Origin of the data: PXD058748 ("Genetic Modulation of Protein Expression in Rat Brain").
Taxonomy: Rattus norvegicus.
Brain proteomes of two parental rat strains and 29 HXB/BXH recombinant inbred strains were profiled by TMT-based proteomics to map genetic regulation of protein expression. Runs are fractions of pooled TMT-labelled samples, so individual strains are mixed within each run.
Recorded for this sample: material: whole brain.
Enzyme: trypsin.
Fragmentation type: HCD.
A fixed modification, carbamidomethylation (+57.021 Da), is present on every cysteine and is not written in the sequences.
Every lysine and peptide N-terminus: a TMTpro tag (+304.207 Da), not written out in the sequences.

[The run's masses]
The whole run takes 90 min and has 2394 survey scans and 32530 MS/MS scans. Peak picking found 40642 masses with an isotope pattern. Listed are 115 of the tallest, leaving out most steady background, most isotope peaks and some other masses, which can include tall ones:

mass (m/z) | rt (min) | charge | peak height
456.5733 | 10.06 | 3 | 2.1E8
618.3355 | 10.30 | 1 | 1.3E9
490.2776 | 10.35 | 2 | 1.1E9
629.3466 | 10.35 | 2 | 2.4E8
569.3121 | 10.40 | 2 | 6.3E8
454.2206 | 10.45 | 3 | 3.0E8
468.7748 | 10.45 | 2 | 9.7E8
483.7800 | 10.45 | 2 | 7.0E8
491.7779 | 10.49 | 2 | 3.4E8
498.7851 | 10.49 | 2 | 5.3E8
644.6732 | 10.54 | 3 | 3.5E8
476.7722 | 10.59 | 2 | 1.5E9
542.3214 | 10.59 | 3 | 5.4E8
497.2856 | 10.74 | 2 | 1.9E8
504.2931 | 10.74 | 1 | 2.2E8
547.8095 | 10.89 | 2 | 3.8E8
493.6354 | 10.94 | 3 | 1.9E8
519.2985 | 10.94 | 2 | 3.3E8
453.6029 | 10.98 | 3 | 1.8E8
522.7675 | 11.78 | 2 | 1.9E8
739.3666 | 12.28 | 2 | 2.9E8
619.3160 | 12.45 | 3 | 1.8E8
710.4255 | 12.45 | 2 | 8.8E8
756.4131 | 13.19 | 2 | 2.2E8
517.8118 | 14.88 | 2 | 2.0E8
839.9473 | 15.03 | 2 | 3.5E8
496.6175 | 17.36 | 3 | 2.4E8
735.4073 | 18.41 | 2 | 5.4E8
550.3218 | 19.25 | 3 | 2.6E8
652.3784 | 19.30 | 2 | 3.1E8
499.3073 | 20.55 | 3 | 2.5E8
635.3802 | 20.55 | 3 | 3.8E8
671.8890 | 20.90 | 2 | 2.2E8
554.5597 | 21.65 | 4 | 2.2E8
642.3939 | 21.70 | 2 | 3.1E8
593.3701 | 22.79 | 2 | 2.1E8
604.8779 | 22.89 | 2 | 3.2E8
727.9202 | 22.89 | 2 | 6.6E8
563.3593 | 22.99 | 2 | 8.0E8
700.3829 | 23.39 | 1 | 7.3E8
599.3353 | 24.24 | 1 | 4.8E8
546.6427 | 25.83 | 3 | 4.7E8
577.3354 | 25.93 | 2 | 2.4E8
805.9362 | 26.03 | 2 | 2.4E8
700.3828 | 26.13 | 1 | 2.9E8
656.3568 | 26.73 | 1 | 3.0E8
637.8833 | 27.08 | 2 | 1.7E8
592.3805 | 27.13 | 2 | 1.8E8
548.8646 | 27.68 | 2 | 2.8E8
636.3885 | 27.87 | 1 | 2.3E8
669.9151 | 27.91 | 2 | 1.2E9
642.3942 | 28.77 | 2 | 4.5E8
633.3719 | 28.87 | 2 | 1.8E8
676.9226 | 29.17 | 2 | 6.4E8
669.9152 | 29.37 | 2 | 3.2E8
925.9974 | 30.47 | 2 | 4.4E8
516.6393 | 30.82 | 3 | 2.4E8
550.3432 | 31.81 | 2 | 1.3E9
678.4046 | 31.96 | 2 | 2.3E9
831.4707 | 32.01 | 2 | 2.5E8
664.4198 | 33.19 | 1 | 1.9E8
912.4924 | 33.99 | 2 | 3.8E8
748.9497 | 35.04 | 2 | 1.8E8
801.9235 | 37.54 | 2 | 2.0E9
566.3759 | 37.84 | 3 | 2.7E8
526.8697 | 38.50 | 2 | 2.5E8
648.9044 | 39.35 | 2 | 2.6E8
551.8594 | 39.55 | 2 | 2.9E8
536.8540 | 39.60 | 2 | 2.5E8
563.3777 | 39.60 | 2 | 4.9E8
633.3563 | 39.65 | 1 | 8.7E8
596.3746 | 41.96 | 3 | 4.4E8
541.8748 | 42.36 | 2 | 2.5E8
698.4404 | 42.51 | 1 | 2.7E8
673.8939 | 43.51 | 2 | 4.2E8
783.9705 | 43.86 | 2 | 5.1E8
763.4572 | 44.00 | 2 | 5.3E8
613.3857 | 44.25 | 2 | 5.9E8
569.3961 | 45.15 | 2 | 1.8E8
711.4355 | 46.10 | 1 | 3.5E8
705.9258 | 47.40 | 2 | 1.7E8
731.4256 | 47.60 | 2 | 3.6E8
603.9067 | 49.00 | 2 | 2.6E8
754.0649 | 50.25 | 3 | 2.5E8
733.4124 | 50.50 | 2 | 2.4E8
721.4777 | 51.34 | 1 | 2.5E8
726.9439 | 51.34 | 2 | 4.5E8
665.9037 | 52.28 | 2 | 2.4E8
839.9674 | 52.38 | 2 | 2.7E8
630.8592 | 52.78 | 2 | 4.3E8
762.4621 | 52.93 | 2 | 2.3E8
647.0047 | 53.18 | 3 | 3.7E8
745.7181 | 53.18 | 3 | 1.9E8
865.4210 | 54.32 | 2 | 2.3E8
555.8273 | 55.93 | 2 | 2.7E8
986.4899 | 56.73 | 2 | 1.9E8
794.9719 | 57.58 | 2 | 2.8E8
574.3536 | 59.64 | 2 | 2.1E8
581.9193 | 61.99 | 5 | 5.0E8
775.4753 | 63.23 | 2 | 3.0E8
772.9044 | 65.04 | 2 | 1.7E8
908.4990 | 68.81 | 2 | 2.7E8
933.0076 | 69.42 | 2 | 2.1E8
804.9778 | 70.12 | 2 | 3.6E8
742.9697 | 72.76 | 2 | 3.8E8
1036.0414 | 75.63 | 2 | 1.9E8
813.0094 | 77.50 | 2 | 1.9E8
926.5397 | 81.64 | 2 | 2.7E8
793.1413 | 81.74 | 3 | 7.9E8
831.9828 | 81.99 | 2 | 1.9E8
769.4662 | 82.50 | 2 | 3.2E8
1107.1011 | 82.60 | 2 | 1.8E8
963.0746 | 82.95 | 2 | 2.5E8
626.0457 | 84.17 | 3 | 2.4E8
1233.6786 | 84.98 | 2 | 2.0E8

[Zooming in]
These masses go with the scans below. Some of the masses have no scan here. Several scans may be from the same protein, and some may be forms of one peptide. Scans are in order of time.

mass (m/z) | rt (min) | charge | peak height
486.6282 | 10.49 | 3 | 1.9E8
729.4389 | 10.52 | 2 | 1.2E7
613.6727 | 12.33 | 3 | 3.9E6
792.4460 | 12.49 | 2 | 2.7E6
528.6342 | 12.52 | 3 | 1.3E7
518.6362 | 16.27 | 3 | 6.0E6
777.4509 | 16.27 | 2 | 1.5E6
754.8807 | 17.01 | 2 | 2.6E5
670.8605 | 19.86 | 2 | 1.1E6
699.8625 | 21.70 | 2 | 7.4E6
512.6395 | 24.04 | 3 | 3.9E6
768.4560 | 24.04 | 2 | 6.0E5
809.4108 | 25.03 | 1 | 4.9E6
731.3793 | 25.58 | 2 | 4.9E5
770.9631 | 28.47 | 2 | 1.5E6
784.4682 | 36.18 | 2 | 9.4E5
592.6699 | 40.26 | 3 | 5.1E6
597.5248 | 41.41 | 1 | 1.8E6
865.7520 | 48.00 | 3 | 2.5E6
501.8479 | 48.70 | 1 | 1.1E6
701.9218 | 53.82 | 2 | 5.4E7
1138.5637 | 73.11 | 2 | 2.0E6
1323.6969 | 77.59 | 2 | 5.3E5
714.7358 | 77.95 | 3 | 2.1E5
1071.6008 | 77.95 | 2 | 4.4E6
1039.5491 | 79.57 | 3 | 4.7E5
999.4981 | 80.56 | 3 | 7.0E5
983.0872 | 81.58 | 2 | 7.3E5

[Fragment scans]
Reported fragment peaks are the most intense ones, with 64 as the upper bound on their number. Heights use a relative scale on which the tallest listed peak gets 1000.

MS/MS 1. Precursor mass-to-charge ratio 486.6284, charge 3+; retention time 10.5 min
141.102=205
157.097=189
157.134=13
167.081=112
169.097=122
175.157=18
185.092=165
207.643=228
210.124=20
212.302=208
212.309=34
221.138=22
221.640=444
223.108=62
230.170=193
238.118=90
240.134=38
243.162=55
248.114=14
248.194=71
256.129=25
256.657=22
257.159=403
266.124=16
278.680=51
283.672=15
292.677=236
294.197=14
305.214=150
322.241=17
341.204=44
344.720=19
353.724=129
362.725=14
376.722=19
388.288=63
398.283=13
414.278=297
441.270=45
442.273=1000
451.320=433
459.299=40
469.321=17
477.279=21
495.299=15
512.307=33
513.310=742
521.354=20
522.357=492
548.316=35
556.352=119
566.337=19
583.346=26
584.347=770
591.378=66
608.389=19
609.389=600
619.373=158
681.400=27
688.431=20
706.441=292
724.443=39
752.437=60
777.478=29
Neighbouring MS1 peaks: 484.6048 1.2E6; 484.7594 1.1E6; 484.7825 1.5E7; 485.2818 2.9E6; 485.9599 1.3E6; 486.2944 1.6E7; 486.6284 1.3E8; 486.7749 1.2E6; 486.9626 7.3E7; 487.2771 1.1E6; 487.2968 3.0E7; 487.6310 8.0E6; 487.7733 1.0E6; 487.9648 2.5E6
Peptide call: HAAPAPSAK
Assignment confidence: 0.99
Protein: Dihydropyrimidinase-related protein 1 (Crmp1, Q62950)
Explained peaks:
| m/z | ion |
|---|---|
| 141.102 | internal-AP-CO |
| 157.097 | internal-PS-CO |
| 167.081 | internal-PS-H2O |
| 169.097 | internal-AP |
| 185.092 | internal-PS |
| 221.640 | b1²⁺ |
| 238.118 | internal-APS-H2O |
| 240.134 | internal-AAP |
| 256.129 | internal-APS |
| 257.159 | b2²⁺ |
| 283.672 | b3-H2O²⁺ |
| 292.677 | b3²⁺ |
| 305.214 | cleaved tag |
| 341.204 | b4²⁺ |
| 344.720 | y4-H2O²⁺ |
| 353.724 | y4²⁺ |
| 376.722 | b5²⁺ |
| 414.278 | a1 |
| 442.273 | b1 |
| 451.320 | y1 |
| 495.299 | b2-H2O |
| 513.310 | b2 |
| 522.357 | y2 |
| 556.352 | a3 |
| 566.337 | b3-H2O |
| 584.347 | b3 |
| 591.378 | y3-H2O |
| 609.389 | y3 |
| 681.400 | b4 |
| 688.431 | y4-H2O |
| 706.441 | y4 |
| 724.443 | a5 |
| 752.437 | b5 |
| 777.478 | y5 |

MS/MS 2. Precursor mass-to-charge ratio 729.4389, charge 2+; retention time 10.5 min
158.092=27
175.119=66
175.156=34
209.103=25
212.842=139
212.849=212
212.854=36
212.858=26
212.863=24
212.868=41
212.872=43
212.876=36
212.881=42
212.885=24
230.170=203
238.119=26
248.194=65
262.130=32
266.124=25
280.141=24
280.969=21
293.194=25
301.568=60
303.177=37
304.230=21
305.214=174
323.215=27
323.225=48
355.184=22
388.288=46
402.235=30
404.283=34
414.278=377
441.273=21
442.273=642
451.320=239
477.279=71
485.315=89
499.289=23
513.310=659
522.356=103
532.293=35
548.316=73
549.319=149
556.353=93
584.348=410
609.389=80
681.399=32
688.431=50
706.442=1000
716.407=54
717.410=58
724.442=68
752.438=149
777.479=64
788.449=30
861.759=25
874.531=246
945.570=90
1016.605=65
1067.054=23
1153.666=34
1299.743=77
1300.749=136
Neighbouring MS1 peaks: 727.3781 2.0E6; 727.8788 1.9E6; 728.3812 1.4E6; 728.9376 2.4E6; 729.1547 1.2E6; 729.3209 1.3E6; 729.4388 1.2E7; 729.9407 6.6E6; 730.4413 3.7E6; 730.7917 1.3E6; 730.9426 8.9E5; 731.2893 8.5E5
Same neutral mass as scan 1, at another charge and at about the same time. Shared peaks include that scan's b3, b4, b5, y1, y2, y3, y4 and y5.
Peptide call: HAAPAPSAK
Assignment confidence: 0.99
Protein: Dihydropyrimidinase-related protein 1 (Crmp1, Q62950)
Explained peaks:
| m/z | ion |
|---|---|
| 305.214 | cleaved tag |
| 414.278 | a1 |
| 442.273 | b1 |
| 451.320 | y1 |
| 485.315 | a2 |
| 513.310 | b2 |
| 522.356 | y2 |
| 556.353 | a3 |
| 584.348 | b3 |
| 609.389 | y3 |
| 681.399 | b4 |
| 688.431 | y4-H2O |
| 706.442 | y4 |
| 724.442 | a5 |
| 752.438 | b5 |
| 777.479 | y5 |
| 874.531 | y6 |
| 945.570 | y7 |
| 1016.605 | y8 |

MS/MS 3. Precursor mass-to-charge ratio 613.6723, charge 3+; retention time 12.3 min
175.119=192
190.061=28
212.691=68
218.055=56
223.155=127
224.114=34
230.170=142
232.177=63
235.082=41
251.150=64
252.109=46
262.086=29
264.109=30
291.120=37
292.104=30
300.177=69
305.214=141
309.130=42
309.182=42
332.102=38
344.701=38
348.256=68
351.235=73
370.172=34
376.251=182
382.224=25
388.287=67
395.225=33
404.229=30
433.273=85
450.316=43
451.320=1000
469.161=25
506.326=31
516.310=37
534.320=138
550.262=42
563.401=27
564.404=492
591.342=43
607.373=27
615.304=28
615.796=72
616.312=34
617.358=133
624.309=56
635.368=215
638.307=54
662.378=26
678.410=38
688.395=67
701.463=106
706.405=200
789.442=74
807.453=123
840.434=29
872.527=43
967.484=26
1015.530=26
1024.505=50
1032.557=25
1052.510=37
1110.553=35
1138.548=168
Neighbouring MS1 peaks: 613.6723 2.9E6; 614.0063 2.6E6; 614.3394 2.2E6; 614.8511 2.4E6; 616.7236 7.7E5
Peptide call: AGTTATCGNHIK
Assignment confidence: 0.99
Protein: Coronin-7 (Coro7, O35828)
Explained peaks:
| m/z | ion |
|---|---|
| 223.155 | internal-HI-CO |
| 224.114 | internal-NH-CO |
| 251.150 | internal-HI |
| 252.109 | internal-NH |
| 262.086 | internal-TC |
| 305.214 | cleaved tag |
| 309.130 | internal-GNH |
| 332.102 | internal-CGN |
| 348.256 | a1 |
| 351.235 | y3²⁺ |
| 376.251 | b1 |
| 433.273 | b2 |
| 451.320 | y1 |
| 469.161 | internal-CGNH |
| 506.326 | a3 |
| 516.310 | b3-H2O |
| 534.320 | b3 |
| 564.404 | y2 |
| 607.373 | a4 |
| 617.358 | b4-H2O |
| 635.368 | b4 |
| 638.307 | b10²⁺ |
| 678.410 | a5 |
| 688.395 | b5-H2O |
| 701.463 | y3 |
| 706.405 | b5 |
| 789.442 | b6-H2O |
| 807.453 | b6 |
| 872.527 | y5 |
| 967.484 | b7 |
| 1015.530 | y6-NH3 |
| 1024.505 | b8 |
| 1032.557 | y6 |
| 1110.553 | a9 |
| 1138.548 | b9 |

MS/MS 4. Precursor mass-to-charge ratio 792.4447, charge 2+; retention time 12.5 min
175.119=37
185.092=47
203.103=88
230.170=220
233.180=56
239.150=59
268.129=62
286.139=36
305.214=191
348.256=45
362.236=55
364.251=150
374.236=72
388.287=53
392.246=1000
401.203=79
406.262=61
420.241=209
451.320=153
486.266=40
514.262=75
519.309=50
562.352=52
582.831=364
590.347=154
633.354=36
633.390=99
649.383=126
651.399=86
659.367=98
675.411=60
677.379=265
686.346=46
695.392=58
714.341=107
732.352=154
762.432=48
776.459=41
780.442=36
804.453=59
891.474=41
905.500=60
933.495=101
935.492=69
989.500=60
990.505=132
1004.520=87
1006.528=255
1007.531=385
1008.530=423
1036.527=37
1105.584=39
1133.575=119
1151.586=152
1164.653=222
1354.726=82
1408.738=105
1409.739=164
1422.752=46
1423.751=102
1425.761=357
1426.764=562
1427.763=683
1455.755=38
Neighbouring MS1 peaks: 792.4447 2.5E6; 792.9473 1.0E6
Peptide call: DVREEAEK
Assignment confidence: 0.99
Protein: Proteasome subunit alpha type-3 (Psma3, P18422)
Explained peaks:
| m/z | ion |
|---|---|
| 305.214 | cleaved tag |
| 392.246 | a1 |
| 420.241 | b1 |
| 451.320 | y1 |
| 514.262 | internal-VREE |
| 519.309 | b2 |
| 562.352 | y2-H2O |
| 582.831 | y7²⁺ |
| 633.390 | y3-H2O |
| 651.399 | y3 |
| 675.411 | b3 |
| 762.432 | y4-H2O |
| 776.459 | a4 |
| 780.442 | y4 |
| 804.453 | b4 |
| 891.474 | y5-H2O |
| 905.500 | a5 |
| 933.495 | b5 |
| 1105.584 | a7 |
| 1133.575 | b7 |
| 1164.653 | y7 |

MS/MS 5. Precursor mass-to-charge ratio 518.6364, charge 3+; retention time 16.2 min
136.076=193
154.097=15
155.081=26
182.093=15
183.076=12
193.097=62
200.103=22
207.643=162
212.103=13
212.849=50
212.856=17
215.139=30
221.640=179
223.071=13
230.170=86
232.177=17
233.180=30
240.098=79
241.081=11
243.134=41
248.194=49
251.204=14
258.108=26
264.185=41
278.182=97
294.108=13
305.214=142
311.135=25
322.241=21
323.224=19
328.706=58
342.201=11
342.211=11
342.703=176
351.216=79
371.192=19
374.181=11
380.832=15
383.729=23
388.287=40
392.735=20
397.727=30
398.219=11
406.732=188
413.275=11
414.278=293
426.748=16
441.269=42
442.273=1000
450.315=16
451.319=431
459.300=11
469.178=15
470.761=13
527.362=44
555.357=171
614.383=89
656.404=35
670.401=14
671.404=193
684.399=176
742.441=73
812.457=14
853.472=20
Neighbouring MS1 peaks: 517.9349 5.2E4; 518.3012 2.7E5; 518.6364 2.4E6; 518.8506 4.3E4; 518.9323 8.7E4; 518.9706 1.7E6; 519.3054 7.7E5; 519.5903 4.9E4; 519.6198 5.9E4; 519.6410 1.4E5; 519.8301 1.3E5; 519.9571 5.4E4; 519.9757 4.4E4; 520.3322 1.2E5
Peptide call: HLEQAGYK
Assignment confidence: 0.99
Protein: Phosphomannomutase (Pmm2, B5DF46)
Explained peaks:
| m/z | ion |
|---|---|
| 136.076 | imm Y |
| 200.103 | internal-QA |
| 215.139 | internal-LE-CO |
| 221.640 | b1²⁺ |
| 240.098 | internal-EQ-H2O |
| 243.134 | internal-LE |
| 258.108 | internal-EQ |
| 278.182 | b2²⁺ |
| 305.214 | cleaved tag |
| 342.703 | b3²⁺ |
| 371.192 | internal-LEQ |
| 397.727 | b4-H2O²⁺ |
| 398.219 | b4-NH3²⁺ |
| 406.732 | b4²⁺ |
| 414.278 | a1 |
| 442.273 | b1 |
| 451.319 | y1 |
| 470.761 | b6²⁺ |
| 527.362 | a2 |
| 555.357 | b2 |
| 614.383 | y2 |
| 656.404 | a3 |
| 671.404 | y3 |
| 684.399 | b3 |
| 742.441 | y4 |
| 812.457 | b4 |
| 853.472 | y5-NH3 |

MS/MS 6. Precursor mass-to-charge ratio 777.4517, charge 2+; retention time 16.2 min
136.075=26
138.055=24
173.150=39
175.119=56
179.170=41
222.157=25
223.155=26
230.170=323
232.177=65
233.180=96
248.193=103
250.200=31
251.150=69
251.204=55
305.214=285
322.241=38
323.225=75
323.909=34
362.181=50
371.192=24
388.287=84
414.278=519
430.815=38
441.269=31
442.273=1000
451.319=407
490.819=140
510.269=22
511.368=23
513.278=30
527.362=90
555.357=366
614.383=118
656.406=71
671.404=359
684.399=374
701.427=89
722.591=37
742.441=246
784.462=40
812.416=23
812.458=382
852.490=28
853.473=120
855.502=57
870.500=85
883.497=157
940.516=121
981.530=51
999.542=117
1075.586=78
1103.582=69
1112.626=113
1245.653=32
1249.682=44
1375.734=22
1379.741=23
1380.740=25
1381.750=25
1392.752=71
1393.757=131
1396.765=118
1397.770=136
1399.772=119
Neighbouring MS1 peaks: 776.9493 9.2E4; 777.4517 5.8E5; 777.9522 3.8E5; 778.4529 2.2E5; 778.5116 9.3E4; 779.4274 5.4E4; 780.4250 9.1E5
The same neutral mass as scan 5, at another charge and at about the same time. Shared peaks include that scan's b1, b2, b3, b4, y1, y2, y3 and y4.
Peptide call: HLEQAGYK
Assignment confidence: 0.99
Protein: Phosphomannomutase (Pmm2, B5DF46)
Explained peaks:
| m/z | ion |
|---|---|
| 136.075 | imm Y |
| 305.214 | cleaved tag |
| 371.192 | internal-LEQ |
| 414.278 | a1 |
| 442.273 | b1 |
| 451.319 | y1 |
| 527.362 | a2 |
| 555.357 | b2 |
| 614.383 | y2 |
| 656.406 | a3 |
| 671.404 | y3 |
| 684.399 | b3 |
| 742.441 | y4 |
| 784.462 | a4 |
| 812.458 | b4 |
| 853.473 | y5-NH3 |
| 855.502 | a5 |
| 870.500 | y5 |
| 883.497 | b5 |
| 940.516 | b6 |
| 981.530 | y6-H2O |
| 999.542 | y6 |
| 1075.586 | a7 |
| 1103.582 | b7 |
| 1112.626 | y7 |

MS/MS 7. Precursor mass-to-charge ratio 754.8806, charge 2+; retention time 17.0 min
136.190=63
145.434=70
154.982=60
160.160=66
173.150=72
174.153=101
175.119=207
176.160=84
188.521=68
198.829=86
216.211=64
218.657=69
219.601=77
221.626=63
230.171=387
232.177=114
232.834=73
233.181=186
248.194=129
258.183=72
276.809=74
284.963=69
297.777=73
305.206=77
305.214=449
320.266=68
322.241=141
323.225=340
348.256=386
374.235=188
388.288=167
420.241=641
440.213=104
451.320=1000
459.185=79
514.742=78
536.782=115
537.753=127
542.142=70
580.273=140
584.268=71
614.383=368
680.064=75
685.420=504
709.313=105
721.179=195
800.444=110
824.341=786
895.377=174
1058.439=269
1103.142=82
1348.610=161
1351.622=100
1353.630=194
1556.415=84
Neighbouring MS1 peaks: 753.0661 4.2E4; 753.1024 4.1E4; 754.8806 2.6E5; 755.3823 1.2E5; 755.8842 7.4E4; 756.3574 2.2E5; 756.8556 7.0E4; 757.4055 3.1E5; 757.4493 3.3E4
Peptide call: DCEDAYK
Assignment confidence: 0.99
Protein: Mitochondrial tRNA-specific 2-thiouridylase 1 (Trmu, B1WC37)
Explained peaks:
| m/z | ion |
|---|---|
| 305.214 | cleaved tag |
| 420.241 | b1 |
| 451.320 | y1 |
| 580.273 | b2 |
| 614.383 | y2 |
| 685.420 | y3 |
| 709.313 | b3 |
| 800.444 | y4 |
| 824.341 | b4 |
| 895.377 | b5 |
| 1058.439 | b6 |

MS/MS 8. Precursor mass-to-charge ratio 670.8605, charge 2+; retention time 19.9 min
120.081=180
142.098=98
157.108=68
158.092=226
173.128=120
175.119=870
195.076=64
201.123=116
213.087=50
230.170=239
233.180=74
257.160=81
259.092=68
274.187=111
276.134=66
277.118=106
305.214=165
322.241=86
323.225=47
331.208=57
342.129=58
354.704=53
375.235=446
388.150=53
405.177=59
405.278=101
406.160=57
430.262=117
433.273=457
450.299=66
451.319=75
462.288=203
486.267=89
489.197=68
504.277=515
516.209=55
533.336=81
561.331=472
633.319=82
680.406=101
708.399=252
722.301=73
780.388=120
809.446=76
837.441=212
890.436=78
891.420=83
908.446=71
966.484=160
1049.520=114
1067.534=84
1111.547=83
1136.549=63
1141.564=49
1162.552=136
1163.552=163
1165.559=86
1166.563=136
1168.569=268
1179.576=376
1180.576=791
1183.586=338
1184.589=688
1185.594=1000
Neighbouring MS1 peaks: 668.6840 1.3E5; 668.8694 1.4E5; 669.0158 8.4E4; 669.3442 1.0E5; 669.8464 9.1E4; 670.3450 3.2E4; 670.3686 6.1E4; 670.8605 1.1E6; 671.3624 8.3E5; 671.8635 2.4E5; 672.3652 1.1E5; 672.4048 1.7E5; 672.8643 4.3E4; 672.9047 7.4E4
Peptide call: QQFEETVR
Assignment confidence: 0.99
Protein: Golgin subfamily A member 7 (Golga7, Q6AYQ1)
Explained peaks:
| m/z | ion |
|---|---|
| 120.081 | imm F |
| 157.108 | y1-H2O |
| 158.092 | y1-NH3 |
| 173.128 | internal-TV-CO |
| 175.119 | y1 |
| 201.123 | internal-TV |
| 257.160 | y2-NH3 |
| 259.092 | internal-EE |
| 274.187 | y2 |
| 276.134 | internal-QF |
| 277.118 | internal-FE |
| 305.214 | cleaved tag |
| 375.235 | y3 |
| 388.150 | internal-FEE-H2O |
| 405.177 | internal-QFE |
| 405.278 | a1 |
| 406.160 | internal-FEE |
| 433.273 | b1 |
| 486.267 | y4-H2O |
| 504.277 | y4 |
| 533.336 | a2 |
| 561.331 | b2 |
| 633.319 | y5 |
| 680.406 | a3 |
| 708.399 | b3 |
| 780.388 | y6 |
| 809.446 | a4 |
| 837.441 | b4 |
| 890.436 | y7-H2O |
| 891.420 | y7-NH3 |
| 908.446 | y7 |
| 966.484 | b5 |
| 1049.520 | b6-H2O |
| 1067.534 | b6 |

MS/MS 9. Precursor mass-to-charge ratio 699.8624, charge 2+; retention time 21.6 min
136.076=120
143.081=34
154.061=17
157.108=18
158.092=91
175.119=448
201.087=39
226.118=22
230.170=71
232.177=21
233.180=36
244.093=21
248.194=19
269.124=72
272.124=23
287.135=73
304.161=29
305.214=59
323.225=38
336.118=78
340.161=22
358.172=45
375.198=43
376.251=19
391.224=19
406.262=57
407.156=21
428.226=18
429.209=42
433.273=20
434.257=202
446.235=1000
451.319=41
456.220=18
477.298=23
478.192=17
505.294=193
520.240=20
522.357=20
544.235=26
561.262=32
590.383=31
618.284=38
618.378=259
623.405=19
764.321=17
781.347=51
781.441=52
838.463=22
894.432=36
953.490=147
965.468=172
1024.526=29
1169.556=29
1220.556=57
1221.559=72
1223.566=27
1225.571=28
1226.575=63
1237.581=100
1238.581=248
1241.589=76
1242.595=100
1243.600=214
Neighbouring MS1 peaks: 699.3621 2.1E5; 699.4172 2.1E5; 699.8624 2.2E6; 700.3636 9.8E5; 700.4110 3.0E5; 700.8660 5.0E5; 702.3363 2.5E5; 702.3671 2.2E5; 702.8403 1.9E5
Peptide call: EALYGDAAER
Assignment confidence: 0.99
Protein: Voltage-dependent P/Q-type calcium channel subunit alpha-1A (Cacna1a, P54282)
Explained peaks:
| m/z | ion |
|---|---|
| 136.076 | imm Y |
| 143.081 | internal-AA |
| 157.108 | y1-H2O |
| 158.092 | y1-NH3 |
| 175.119 | y1 |
| 201.087 | internal-AE |
| 244.093 | internal-GDA |
| 272.124 | internal-AAE |
| 287.135 | y2-NH3 |
| 304.161 | y2 |
| 305.214 | cleaved tag |
| 336.118 | internal-YGD |
| 358.172 | y3-NH3 |
| 375.198 | y3 |
| 406.262 | a1 |
| 407.156 | internal-YGDA |
| 428.226 | y4-H2O |
| 429.209 | y4-NH3 |
| 434.257 | b1 |
| 446.235 | y4 |
| 477.298 | a2 |
| 505.294 | b2 |
| 544.235 | y5-NH3 |
| 561.262 | y5 |
| 590.383 | a3 |
| 618.284 | y6 |
| 618.378 | b3 |
| 764.321 | y7-NH3 |
| 781.347 | y7 |
| 781.441 | b4 |
| 838.463 | b5 |
| 894.432 | y8 |
| 953.490 | b6 |
| 965.468 | y9 |
| 1024.526 | b7 |

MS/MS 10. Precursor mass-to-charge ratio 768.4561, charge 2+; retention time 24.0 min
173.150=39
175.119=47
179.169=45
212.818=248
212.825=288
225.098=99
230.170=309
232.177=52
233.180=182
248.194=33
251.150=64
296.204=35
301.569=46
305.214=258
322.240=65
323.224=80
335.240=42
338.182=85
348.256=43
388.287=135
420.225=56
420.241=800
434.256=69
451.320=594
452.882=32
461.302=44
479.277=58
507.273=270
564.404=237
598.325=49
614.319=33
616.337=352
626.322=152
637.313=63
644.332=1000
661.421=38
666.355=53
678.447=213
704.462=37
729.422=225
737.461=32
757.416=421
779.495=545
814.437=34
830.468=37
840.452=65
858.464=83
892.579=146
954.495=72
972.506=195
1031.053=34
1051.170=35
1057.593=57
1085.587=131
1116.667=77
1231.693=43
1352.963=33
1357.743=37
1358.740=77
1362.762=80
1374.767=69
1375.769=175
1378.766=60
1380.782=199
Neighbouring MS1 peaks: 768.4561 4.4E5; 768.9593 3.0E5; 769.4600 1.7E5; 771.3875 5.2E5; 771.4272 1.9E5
Peptide call: DSHITNLK
Assignment confidence: 0.99
Protein: Coronin-7 (Coro7, O35828)
Explained peaks:
| m/z | ion |
|---|---|
| 225.098 | internal-SH |
| 251.150 | internal-HI |
| 305.214 | cleaved tag |
| 338.182 | internal-SHI |
| 420.241 | b1 |
| 451.320 | y1 |
| 479.277 | a2 |
| 507.273 | b2 |
| 564.404 | y2 |
| 616.337 | a3 |
| 626.322 | b3-H2O |
| 644.332 | b3 |
| 661.421 | y3-NH3 |
| 678.447 | y3 |
| 729.422 | a4 |
| 757.416 | b4 |
| 779.495 | y4 |
| 830.468 | a5 |
| 840.452 | b5-H2O |
| 858.464 | b5 |
| 892.579 | y5 |
| 954.495 | b6-H2O |
| 972.506 | b6 |
| 1057.593 | a7 |
| 1085.587 | b7 |
| 1116.667 | y7 |

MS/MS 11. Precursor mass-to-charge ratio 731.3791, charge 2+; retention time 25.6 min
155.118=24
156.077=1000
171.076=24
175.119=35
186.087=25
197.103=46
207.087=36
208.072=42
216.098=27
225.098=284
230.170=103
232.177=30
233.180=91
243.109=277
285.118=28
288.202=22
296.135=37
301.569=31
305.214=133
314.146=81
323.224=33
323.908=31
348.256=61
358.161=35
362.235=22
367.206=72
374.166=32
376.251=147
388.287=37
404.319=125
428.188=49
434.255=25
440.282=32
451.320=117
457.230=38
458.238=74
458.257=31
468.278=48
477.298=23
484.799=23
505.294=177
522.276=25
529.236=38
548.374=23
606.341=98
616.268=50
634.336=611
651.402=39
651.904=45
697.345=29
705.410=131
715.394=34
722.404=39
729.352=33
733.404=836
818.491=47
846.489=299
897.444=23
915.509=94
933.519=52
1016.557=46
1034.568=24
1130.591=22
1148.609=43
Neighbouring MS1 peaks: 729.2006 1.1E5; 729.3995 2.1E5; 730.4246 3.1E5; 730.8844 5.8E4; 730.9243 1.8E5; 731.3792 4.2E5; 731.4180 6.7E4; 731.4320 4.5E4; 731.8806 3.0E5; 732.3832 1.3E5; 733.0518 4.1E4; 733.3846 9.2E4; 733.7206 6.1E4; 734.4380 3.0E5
Peptide call: AEEVLSTNASH
Assignment confidence: 0.99
Protein: High mobility group nucleosome-binding domain-containing protein 3 (Hmgn3, Q66H40)
Explained peaks:
| m/z | ion |
|---|---|
| 156.077 | y1 |
| 186.087 | internal-NA |
| 216.098 | internal-TN |
| 225.098 | y2-H2O |
| 243.109 | y2 |
| 296.135 | y3-H2O |
| 305.214 | cleaved tag |
| 314.146 | y3 |
| 348.256 | a1 |
| 358.161 | internal-EEV |
| 374.166 | internal-STNA |
| 376.251 | b1 |
| 428.188 | y4 |
| 477.298 | a2 |
| 505.294 | b2 |
| 529.236 | y5 |
| 606.341 | a3 |
| 616.268 | y6 |
| 634.336 | b3 |
| 705.410 | a4 |
| 715.394 | b4-H2O |
| 729.352 | y7 |
| 733.404 | b4 |
| 818.491 | a5 |
| 846.489 | b5 |
| 915.509 | b6-H2O |
| 933.519 | b6 |
| 1016.557 | b7-H2O |
| 1034.568 | b7 |
| 1130.591 | b8-H2O |
| 1148.609 | b8 |

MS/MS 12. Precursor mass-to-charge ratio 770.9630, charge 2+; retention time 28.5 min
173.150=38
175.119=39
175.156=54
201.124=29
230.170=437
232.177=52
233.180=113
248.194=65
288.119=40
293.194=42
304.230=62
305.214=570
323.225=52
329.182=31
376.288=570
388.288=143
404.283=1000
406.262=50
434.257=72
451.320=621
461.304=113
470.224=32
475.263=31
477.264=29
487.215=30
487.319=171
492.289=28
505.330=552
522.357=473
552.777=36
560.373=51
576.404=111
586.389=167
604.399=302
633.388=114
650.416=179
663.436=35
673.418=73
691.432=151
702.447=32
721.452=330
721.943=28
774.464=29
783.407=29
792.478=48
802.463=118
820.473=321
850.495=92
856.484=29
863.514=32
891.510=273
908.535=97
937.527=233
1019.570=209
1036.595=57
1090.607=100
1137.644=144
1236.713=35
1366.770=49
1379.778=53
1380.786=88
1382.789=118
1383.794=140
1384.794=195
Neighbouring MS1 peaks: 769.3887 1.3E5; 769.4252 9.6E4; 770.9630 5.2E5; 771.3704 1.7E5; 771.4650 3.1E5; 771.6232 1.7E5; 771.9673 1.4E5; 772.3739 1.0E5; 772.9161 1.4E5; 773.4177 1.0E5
Peptide call: VTVSEAQAK
Assignment confidence: 0.99
Protein: Sodium/potassium/calcium exchanger 2 (Slc24a2, O54701)
Explained peaks:
| m/z | ion |
|---|---|
| 201.124 | internal-TV |
| 288.119 | internal-SEA |
| 305.214 | cleaved tag |
| 376.288 | a1 |
| 404.283 | b1 |
| 451.320 | y1 |
| 487.319 | b2-H2O |
| 505.330 | b2 |
| 522.357 | y2 |
| 576.404 | a3 |
| 586.389 | b3-H2O |
| 604.399 | b3 |
| 633.388 | y3-NH3 |
| 650.416 | y3 |
| 663.436 | a4 |
| 673.418 | b4-H2O |
| 691.432 | b4 |
| 721.452 | y4 |
| 792.478 | a5 |
| 802.463 | b5-H2O |
| 820.473 | b5 |
| 850.495 | y5 |
| 863.514 | a6 |
| 891.510 | b6 |
| 937.527 | y6 |
| 1019.570 | b7 |
| 1036.595 | y7 |
| 1090.607 | b8 |
| 1137.644 | y8 |

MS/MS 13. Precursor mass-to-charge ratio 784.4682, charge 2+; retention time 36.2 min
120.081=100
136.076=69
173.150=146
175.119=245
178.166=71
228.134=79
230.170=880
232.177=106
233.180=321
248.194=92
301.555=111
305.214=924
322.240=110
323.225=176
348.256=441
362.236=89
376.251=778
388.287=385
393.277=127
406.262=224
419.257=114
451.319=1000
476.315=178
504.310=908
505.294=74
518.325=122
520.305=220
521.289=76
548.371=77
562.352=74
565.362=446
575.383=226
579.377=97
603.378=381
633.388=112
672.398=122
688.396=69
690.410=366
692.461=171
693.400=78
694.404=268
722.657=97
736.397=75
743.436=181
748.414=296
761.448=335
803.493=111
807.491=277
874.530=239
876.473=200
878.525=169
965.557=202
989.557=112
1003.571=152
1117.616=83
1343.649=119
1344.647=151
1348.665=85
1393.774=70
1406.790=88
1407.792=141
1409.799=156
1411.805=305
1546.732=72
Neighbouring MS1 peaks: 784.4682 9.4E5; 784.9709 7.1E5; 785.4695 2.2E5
Peptide call: AQVSALENK
Assignment confidence: 0.99
Protein: CAP-Gly domain-containing linker protein 2 (Clip2, O55156)
Explained peaks:
| m/z | ion |
|---|---|
| 228.134 | internal-QV |
| 305.214 | cleaved tag |
| 348.256 | a1 |
| 376.251 | b1 |
| 451.319 | y1 |
| 476.315 | a2 |
| 504.310 | b2 |
| 565.362 | y2 |
| 575.383 | a3 |
| 603.378 | b3 |
| 672.398 | b4-H2O |
| 690.410 | b4 |
| 694.404 | y3 |
| 743.436 | b5-H2O |
| 761.448 | b5 |
| 807.491 | y4 |
| 874.530 | b6 |
| 878.525 | y5 |
| 965.557 | y6 |
| 1003.571 | b7 |
| 1117.616 | b8 |

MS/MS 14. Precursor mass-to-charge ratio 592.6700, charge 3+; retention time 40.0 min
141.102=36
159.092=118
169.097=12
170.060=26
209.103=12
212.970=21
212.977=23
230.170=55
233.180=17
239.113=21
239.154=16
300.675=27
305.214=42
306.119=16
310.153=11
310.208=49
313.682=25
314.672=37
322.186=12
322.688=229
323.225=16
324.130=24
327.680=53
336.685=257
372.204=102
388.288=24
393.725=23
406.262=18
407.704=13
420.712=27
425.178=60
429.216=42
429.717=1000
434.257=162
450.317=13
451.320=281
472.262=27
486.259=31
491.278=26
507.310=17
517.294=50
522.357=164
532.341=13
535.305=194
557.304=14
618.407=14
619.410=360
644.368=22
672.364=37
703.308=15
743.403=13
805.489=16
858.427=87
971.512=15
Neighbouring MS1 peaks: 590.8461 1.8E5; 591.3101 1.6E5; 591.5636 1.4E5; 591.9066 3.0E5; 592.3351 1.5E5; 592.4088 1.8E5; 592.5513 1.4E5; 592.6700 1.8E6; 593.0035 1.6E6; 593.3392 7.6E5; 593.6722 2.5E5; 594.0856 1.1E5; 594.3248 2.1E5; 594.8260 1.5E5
Peptide call: ETHADLWPAK
Assignment confidence: 0.99
Protein: Coatomer subunit beta' (Copb2, O35142)
Explained peaks:
| m/z | ion |
|---|---|
| 141.102 | internal-PA-CO |
| 159.092 | imm W |
| 169.097 | internal-PA |
| 209.103 | internal-HA |
| 239.113 | internal-TH |
| 305.214 | cleaved tag |
| 310.153 | internal-THA |
| 310.208 | y3²⁺ |
| 324.130 | internal-HAD |
| 327.680 | b3-H2O²⁺ |
| 336.685 | b3²⁺ |
| 372.204 | b4²⁺ |
| 406.262 | a1 |
| 420.712 | b5-H2O²⁺ |
| 425.178 | internal-THAD |
| 429.717 | b5²⁺ |
| 434.257 | b1 |
| 451.320 | y1 |
| 486.259 | b6²⁺ |
| 507.310 | a2 |
| 522.357 | y2 |
| 535.305 | b2 |
| 619.410 | y3 |
| 644.368 | a3 |
| 672.364 | b3 |
| 743.403 | b4 |
| 805.489 | y4 |
| 858.427 | b5 |
| 971.512 | b6 |

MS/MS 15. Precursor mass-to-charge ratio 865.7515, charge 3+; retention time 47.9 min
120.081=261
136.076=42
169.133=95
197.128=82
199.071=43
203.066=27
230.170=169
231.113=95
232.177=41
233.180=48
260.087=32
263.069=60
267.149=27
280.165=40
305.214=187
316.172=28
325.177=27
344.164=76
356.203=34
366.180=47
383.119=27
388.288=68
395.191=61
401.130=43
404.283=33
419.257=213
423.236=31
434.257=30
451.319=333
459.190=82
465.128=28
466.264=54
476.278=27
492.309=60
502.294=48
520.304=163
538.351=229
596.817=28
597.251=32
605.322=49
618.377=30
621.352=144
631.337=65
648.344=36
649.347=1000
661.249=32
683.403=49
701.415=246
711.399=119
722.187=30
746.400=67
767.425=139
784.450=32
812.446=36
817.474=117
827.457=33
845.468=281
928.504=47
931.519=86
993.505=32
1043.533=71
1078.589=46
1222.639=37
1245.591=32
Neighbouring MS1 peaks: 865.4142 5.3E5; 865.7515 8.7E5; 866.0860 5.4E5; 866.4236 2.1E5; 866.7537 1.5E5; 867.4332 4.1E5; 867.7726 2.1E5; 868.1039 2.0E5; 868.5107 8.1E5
Peptide call: NTEPVM(ox)DSDGSFFM(ox)YSK
Assignment confidence: 0.90
Protein: Ig gamma-2B chain C region (Igh-1a, P20761)
Explained peaks:
| m/z | ion |
|---|---|
| 120.081 | imm F |
| 136.076 | imm Y |
| 169.133 | internal-PV-CO |
| 197.128 | internal-PV |
| 203.066 | internal-DS |
| 260.087 | internal-SDG |
| 263.069 | internal-M(ox)D |
| 305.214 | cleaved tag |
| 344.164 | internal-PVM(ox) |
| 419.257 | b1 |
| 451.319 | y1 |
| 459.190 | internal-PVM(ox)D |
| 465.128 | internal-M(ox)DSD |
| 492.309 | a2 |
| 502.294 | b2-H2O |
| 520.304 | b2 |
| 538.351 | y2 |
| 621.352 | a3 |
| 631.337 | b3-H2O |
| 649.347 | b3 |
| 661.249 | internal-PVM(ox)DSD |
| 683.403 | y3-H2O |
| 701.415 | y3 |
| 746.400 | b4 |
| 784.450 | y4-CH4SO |
| 817.474 | a5 |
| 827.457 | b5-H2O |
| 845.468 | b5 |
| 928.504 | b6-CH4SO |
| 931.519 | y5-CH4SO |
| 1043.533 | b7-CH4SO |
| 1078.589 | y6-CH4SO |
| 1222.639 | y8-CH4SO |
| 1245.591 | b9-CH4SO |

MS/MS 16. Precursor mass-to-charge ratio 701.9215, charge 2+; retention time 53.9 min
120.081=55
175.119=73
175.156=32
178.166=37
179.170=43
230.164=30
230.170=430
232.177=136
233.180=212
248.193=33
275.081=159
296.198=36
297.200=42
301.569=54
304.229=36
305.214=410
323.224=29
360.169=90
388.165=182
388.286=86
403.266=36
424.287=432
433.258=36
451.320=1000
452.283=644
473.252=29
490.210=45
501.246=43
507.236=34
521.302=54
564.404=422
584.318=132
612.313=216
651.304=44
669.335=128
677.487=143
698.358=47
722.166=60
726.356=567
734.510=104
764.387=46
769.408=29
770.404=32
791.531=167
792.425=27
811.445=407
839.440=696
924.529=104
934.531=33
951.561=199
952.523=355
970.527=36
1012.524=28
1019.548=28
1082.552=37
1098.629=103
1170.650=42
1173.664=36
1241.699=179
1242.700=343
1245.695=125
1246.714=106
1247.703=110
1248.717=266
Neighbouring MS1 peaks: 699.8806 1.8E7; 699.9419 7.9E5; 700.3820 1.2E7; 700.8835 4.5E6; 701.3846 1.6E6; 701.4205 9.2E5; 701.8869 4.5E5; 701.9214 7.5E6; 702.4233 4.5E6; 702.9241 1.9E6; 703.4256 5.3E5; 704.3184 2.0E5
Peptide call: FCGGLIK
Assignment confidence: 0.99
Protein: Electrogenic sodium bicarbonate cotransporter 1 (Slc4a4, Q9JI66)
Explained peaks:
| m/z | ion |
|---|---|
| 120.081 | imm F |
| 275.081 | internal-CGG |
| 305.214 | cleaved tag |
| 388.165 | internal-CGGL |
| 424.287 | a1 |
| 451.320 | y1 |
| 452.283 | b1 |
| 564.404 | y2 |
| 584.318 | a2 |
| 612.313 | b2 |
| 669.335 | b3 |
| 677.487 | y3 |
| 698.358 | a4 |
| 726.356 | b4 |
| 734.510 | y4 |
| 791.531 | y5 |
| 811.445 | a5 |
| 839.440 | b5 |
| 924.529 | a6 |
| 951.561 | y6 |
| 952.523 | b6 |

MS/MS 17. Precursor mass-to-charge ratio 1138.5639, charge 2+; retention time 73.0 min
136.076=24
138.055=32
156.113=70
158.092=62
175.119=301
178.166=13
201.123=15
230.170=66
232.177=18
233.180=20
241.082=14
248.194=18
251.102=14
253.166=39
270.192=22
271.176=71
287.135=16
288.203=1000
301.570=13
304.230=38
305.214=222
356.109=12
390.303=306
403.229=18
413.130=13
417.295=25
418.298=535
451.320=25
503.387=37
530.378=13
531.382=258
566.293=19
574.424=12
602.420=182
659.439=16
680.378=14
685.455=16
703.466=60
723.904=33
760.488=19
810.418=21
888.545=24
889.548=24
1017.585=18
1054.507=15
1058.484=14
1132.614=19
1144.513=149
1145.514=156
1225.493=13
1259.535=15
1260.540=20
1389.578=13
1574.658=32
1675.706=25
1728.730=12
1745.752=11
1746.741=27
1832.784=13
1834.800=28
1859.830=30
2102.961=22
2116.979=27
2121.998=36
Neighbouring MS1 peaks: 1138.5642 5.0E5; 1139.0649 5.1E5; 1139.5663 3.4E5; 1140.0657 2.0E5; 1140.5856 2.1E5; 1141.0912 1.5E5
Peptide call: LLATGQEDSSCMLYDIR
Assignment confidence: 0.99
Protein: WD repeat domain 47 (Wdr47, G3V9M3)
Explained peaks:
| m/z | ion |
|---|---|
| 136.076 | imm Y |
| 158.092 | y1-NH3 |
| 175.119 | y1 |
| 270.192 | y2-H2O |
| 271.176 | y2-NH3 |
| 287.135 | internal-TGQ |
| 288.203 | y2 |
| 305.214 | cleaved tag |
| 390.303 | a1 |
| 403.229 | y3 |
| 418.298 | b1 |
| 503.387 | a2 |
| 531.382 | b2 |
| 566.293 | y4 |
| 574.424 | a3 |
| 602.420 | b3 |
| 685.455 | b4-H2O |
| 703.466 | b4 |
| 760.488 | b5 |
| 810.418 | y6 |
| 888.545 | b6 |
| 889.548 | b6 isotope |
| 1017.585 | b7 |
| 1132.614 | b8 |
| 1144.513 | y9 |
| 1145.514 | y9 isotope |
| 1259.535 | y10 |
| 1260.540 | y10 isotope |
| 1728.730 | y15-NH3 |
| 1745.752 | y15 |

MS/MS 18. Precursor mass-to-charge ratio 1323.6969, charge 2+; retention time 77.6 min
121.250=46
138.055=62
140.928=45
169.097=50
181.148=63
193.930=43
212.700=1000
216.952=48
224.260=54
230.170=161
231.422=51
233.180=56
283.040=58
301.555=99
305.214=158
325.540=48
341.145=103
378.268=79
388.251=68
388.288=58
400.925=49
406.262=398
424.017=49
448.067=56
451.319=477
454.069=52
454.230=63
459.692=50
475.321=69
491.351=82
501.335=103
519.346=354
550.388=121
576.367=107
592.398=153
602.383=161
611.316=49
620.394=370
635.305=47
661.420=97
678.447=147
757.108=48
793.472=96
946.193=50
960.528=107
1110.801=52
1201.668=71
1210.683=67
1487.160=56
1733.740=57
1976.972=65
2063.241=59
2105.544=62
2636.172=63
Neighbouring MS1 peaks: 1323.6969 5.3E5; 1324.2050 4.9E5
Peptide call: TLTPAGDLQETFSGMDQVK
Assignment confidence: 0.99
Protein: Presequence protease, mitochondrial (Pitrm1, A0A0G2K6D5)
Explained peaks:
| m/z | ion |
|---|---|
| 169.097 | internal-PA |
| 305.214 | cleaved tag |
| 341.145 | internal-PAGD |
| 378.268 | a1 |
| 406.262 | b1 |
| 451.319 | y1 |
| 454.230 | internal-PAGDL |
| 491.351 | a2 |
| 501.335 | b2-H2O |
| 519.346 | b2 |
| 550.388 | y2 |
| 592.398 | a3 |
| 602.383 | b3-H2O |
| 620.394 | b3 |
| 661.420 | y3-NH3 |
| 678.447 | y3 |
| 793.472 | y4 |
| 960.528 | b7 |
| 1201.668 | b9 |

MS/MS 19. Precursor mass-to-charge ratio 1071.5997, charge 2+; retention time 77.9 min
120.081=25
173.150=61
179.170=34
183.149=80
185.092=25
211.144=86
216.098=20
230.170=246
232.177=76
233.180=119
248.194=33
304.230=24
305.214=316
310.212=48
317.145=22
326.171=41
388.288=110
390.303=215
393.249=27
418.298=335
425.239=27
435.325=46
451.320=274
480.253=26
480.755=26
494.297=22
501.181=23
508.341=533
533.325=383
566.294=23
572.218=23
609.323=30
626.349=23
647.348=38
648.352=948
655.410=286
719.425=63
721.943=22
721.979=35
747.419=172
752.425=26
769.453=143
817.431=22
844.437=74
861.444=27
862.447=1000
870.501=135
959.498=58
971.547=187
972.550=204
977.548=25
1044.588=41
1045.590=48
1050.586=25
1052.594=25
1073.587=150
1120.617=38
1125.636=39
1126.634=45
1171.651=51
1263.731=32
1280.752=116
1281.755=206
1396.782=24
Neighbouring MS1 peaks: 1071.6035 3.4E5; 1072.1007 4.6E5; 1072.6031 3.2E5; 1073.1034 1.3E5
Peptide call: LDDVDPLVTTNFGK
Assignment confidence: 0.99
Protein: Neuroligin-1 (Nlgn1, Q62765)
Explained peaks:
| m/z | ion |
|---|---|
| 120.081 | imm F |
| 183.149 | internal-PL-CO |
| 211.144 | internal-PL |
| 216.098 | internal-TN |
| 305.214 | cleaved tag |
| 310.212 | internal-PLV |
| 317.145 | internal-TTN |
| 326.171 | internal-DPL |
| 390.303 | a1 |
| 418.298 | b1 |
| 425.239 | internal-VDPL |
| 451.320 | y1 |
| 508.341 | y2 |
| 533.325 | b2 |
| 626.349 | internal-PLVTTN |
| 648.352 | b3 |
| 655.410 | y3 |
| 719.425 | a4 |
| 747.419 | b4 |
| 752.425 | y4-NH3 |
| 769.453 | y4 |
| 844.437 | b5-H2O |
| 862.447 | b5 |
| 870.501 | y5 |
| 959.498 | b6 |
| 971.547 | y6 |
| 972.550 | y6 isotope |
| 1171.651 | b8 |
| 1263.731 | y9-NH3 |
| 1280.752 | y9 |

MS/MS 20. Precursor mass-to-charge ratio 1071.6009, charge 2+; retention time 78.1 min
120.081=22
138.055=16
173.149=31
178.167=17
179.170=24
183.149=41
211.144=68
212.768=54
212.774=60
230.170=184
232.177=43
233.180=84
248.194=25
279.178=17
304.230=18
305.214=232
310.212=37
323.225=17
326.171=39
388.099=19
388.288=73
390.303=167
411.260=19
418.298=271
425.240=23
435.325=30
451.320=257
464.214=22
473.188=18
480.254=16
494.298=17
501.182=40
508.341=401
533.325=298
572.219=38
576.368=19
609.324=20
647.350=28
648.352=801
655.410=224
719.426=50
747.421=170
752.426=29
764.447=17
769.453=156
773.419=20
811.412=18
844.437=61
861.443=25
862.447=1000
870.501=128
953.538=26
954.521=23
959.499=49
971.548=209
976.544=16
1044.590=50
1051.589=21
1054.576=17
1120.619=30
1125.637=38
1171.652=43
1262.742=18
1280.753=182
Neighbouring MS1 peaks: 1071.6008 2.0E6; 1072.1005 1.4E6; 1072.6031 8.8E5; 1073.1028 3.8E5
Same precursor as scan 19 and at about the same time. Shared peaks include scan 19's b8, y1, y2, y3, y4, y5, y6 and y9.
Peptide call: LDDVDPLVTTNFGK
Assignment confidence: 0.99
Protein: Neuroligin-1 (Nlgn1, Q62765)
Explained peaks:
| m/z | ion |
|---|---|
| 120.081 | imm F |
| 183.149 | internal-PL-CO |
| 211.144 | internal-PL |
| 305.214 | cleaved tag |
| 310.212 | internal-PLV |
| 326.171 | internal-DPL |
| 390.303 | a1 |
| 411.260 | internal-PLVT |
| 418.298 | b1 |
| 425.240 | internal-VDPL |
| 451.320 | y1 |
| 464.214 | internal-TTNF |
| 508.341 | y2 |
| 533.325 | b2 |
| 648.352 | b3 |
| 655.410 | y3 |
| 719.426 | a4 |
| 747.421 | b4 |
| 752.426 | y4-NH3 |
| 769.453 | y4 |
| 844.437 | b5-H2O |
| 862.447 | b5 |
| 870.501 | y5 |
| 953.538 | y6-H2O |
| 954.521 | y6-NH3 |
| 959.499 | b6 |
| 971.548 | y6 |
| 1054.576 | b7-H2O |
| 1171.652 | b8 |
| 1262.742 | y9-H2O |
| 1280.753 | y9 |

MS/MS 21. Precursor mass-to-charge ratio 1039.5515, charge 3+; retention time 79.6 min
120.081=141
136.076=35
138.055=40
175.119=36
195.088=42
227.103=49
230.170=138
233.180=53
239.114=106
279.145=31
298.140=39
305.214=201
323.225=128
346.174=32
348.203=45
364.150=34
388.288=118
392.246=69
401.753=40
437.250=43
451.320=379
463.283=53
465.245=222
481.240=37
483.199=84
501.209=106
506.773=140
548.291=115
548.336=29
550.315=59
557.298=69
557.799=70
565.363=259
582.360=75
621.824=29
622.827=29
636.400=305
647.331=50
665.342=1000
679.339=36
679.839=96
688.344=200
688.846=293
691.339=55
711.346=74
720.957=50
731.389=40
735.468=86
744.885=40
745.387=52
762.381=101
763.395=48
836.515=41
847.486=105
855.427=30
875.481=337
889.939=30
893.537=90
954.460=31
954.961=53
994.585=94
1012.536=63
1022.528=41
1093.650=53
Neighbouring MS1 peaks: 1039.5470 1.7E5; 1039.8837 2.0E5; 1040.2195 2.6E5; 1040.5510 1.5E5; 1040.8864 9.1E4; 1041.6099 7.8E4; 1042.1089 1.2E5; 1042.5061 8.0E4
Peptide call: SASDPIHTFDLYGSEVVTGTVANK
Assignment confidence: 0.99
Protein: WD repeat-containing protein 81 (Wdr81, D4A929)
Explained peaks:
| m/z | ion |
|---|---|
| 120.081 | imm F |
| 136.076 | imm Y |
| 239.114 | internal-HT |
| 305.214 | cleaved tag |
| 348.203 | internal-PIH |
| 364.150 | internal-TFD |
| 392.246 | b1 |
| 451.320 | y1 |
| 463.283 | b2 |
| 501.209 | internal-HTFD |
| 506.773 | b7²⁺ |
| 548.291 | b8-H2O²⁺ |
| 548.336 | y2-NH3 |
| 550.315 | b3 |
| 557.298 | b8²⁺ |
| 557.799 | b8²⁺ isotope |
| 565.363 | y2 |
| 621.824 | b9-H2O²⁺ |
| 636.400 | y3 |
| 647.331 | b4-H2O |
| 665.342 | b4 |
| 679.339 | b10-H2O²⁺ |
| 688.344 | b10²⁺ |
| 688.846 | b10²⁺ isotope |
| 711.346 | internal-PIHTFD |
| 735.468 | y4 |
| 744.885 | b11²⁺ |
| 745.387 | b11²⁺ isotope |
| 836.515 | y5 |
| 847.486 | a6 |
| 875.481 | b6 |
| 893.537 | y6 |
| 994.585 | y7 |
| 1012.536 | b7 |
| 1093.650 | y8 |

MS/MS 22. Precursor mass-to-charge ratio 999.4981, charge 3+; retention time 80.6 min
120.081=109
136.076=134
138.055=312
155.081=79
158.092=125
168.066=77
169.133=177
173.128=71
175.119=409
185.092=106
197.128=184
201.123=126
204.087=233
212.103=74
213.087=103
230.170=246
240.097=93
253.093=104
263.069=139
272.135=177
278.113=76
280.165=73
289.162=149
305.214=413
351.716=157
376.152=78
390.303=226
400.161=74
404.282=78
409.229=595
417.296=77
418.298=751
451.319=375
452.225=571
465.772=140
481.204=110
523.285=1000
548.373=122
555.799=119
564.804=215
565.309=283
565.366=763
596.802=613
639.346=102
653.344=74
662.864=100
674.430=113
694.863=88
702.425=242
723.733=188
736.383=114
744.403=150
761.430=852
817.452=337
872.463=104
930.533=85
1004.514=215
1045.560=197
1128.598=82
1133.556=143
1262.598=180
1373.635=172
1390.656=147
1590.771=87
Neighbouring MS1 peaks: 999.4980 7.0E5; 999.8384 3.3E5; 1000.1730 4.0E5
Peptide call: IFHDLDM(ox)LTTVQEENEPVIYNR
Assignment confidence: 0.90
Protein: Serine beta-lactamase-like protein LACTB, mitochondrial (Lactb, D3ZFJ6)
Explained peaks:
| m/z | ion |
|---|---|
| 120.081 | imm F |
| 136.076 | imm Y |
| 158.092 | y1-NH3 |
| 169.133 | internal-PV-CO |
| 173.128 | internal-TV-CO |
| 175.119 | y1 |
| 197.128 | internal-PV |
| 201.123 | internal-TV |
| 253.093 | internal-HD |
| 263.069 | internal-DM(ox) |
| 272.135 | y2-NH3 |
| 278.113 | internal-YN |
| 289.162 | y2 |
| 305.214 | cleaved tag |
| 351.716 | b3²⁺ |
| 376.152 | internal-LDM(ox) |
| 390.303 | a1 |
| 400.161 | internal-FHD |
| 409.229 | b4²⁺ |
| 418.298 | b1 |
| 452.225 | y3 |
| 465.772 | b5²⁺ |
| 481.204 | internal-HDLD |
| 523.285 | b6²⁺ |
| 565.309 | y4 |
| 565.366 | b2 |
| 596.802 | b7²⁺ |
| 653.344 | b8²⁺ |
| 674.430 | a3 |
| 694.863 | b9-H2O²⁺ |
| 702.425 | b3 |
| 744.403 | y6-NH3 |
| 761.430 | y6 |
| 817.452 | b4 |
| 872.463 | y7-H2O |
| 930.533 | b5 |
| 1004.514 | y8 |
| 1045.560 | b6 |
| 1128.598 | b7-CH4SO |
| 1133.556 | y9 |
| 1262.598 | y10 |
| 1373.635 | y11-NH3 |
| 1390.656 | y11 |
| 1590.771 | y13 |

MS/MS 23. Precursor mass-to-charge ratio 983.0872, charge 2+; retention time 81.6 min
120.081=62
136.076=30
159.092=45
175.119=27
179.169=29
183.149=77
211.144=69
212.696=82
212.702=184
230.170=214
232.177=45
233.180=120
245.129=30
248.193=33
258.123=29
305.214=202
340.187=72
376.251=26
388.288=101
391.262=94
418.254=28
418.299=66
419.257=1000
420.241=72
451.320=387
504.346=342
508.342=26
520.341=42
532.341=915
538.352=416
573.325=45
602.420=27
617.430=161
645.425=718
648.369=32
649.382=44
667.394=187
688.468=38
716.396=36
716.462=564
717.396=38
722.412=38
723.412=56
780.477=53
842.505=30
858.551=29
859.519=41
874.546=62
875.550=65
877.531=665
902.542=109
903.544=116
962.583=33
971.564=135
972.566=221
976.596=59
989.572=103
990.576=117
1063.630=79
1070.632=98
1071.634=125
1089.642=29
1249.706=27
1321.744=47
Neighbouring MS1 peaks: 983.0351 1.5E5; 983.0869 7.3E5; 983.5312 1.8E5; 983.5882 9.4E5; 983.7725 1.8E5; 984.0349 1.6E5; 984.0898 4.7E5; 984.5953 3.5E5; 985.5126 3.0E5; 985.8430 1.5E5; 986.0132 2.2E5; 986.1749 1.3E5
Peptide call: NLIAWSVPLESK
Assignment confidence: 0.99
Protein: S-phase cyclin A-associated protein in the ER (Scaper, A0ABK0M1U7)
Explained peaks:
| m/z | ion |
|---|---|
| 159.092 | imm W |
| 183.149 | internal-PL-CO |
| 211.144 | internal-PL |
| 258.123 | internal-AW |
| 305.214 | cleaved tag |
| 340.187 | internal-PLE |
| 391.262 | a1 |
| 419.257 | b1 |
| 451.320 | y1 |
| 504.346 | a2 |
| 520.341 | y2-H2O |
| 532.341 | b2 |
| 538.352 | y2 |
| 617.430 | a3 |
| 645.425 | b3 |
| 649.382 | y3-H2O |
| 667.394 | y3 |
| 688.468 | a4 |
| 716.462 | b4 |
| 780.477 | y4 |
| 859.519 | y5-H2O |
| 874.546 | a5 |
| 875.550 | a5 isotope |
| 877.531 | y5 |
| 902.542 | b5 |
| 903.544 | b5 isotope |
| 971.564 | b6-H2O |
| 976.596 | y6 |
| 989.572 | b6 |
| 990.576 | b6 isotope |
| 1063.630 | y7 |
| 1070.632 | b7-H2O |
| 1071.634 | b7-H2O isotope |
| 1249.706 | y8 |

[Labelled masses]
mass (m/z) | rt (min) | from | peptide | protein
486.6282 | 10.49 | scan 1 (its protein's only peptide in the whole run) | HAAPAPSAK | Crmp1 (rests on one peptide)
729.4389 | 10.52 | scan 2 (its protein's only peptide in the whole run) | HAAPAPSAK | Crmp1 (rests on one peptide)
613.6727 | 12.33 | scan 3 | AGTTATCGNHIK | Coro7
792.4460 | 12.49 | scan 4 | DVREEAEK | Psma3
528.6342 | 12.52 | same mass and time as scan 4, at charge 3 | DVREEAEK | Psma3
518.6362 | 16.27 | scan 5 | HLEQAGYK | Pmm2
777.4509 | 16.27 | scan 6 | HLEQAGYK | Pmm2
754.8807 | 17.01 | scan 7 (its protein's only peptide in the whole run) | DCEDAYK | Trmu (rests on one peptide)
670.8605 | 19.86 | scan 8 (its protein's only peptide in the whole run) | QQFEETVR | Golga7 (rests on one peptide)
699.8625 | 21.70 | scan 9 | EALYGDAAER | Cacna1a
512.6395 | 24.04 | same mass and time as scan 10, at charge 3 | DSHITNLK | Coro7
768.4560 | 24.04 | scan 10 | DSHITNLK | Coro7
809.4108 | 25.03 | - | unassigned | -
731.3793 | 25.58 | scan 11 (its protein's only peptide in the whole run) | AEEVLSTNASH | Hmgn3 (rests on one peptide)
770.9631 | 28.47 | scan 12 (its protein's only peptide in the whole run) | VTVSEAQAK | Slc24a2 (rests on one peptide)
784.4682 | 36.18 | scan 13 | AQVSALENK | Clip2
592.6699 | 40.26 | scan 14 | ETHADLWPAK | Copb2
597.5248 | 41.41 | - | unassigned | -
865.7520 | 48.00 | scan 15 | NTEPVM(ox)DSDGSFFM(ox)YSK | Igh-1a
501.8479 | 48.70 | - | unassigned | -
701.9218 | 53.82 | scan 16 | FCGGLIK | Slc4a4
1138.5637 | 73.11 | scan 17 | LLATGQEDSSCMLYDIR | Wdr47
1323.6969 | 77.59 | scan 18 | TLTPAGDLQETFSGMDQVK | Pitrm1
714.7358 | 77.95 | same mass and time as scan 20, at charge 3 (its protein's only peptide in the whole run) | LDDVDPLVTTNFGK | Nlgn1 (rests on one peptide)
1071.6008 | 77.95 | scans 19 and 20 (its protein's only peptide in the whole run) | LDDVDPLVTTNFGK | Nlgn1 (rests on one peptide)
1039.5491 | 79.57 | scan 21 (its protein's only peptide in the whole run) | SASDPIHTFDLYGSEVVTGTVANK | Wdr81 (rests on one peptide)
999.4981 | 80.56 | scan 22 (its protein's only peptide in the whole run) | IFHDLDM(ox)LTTVQEENEPVIYNR | Lactb (rests on one peptide)
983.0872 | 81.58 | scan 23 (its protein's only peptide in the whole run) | NLIAWSVPLESK | Scaper (rests on one peptide)

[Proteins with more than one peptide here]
- Scans 3 and 10: 2 peptides of Coronin-7 (Coro7, O35828). These scans cover residues 28-39 and 481-488 of its 922 residues.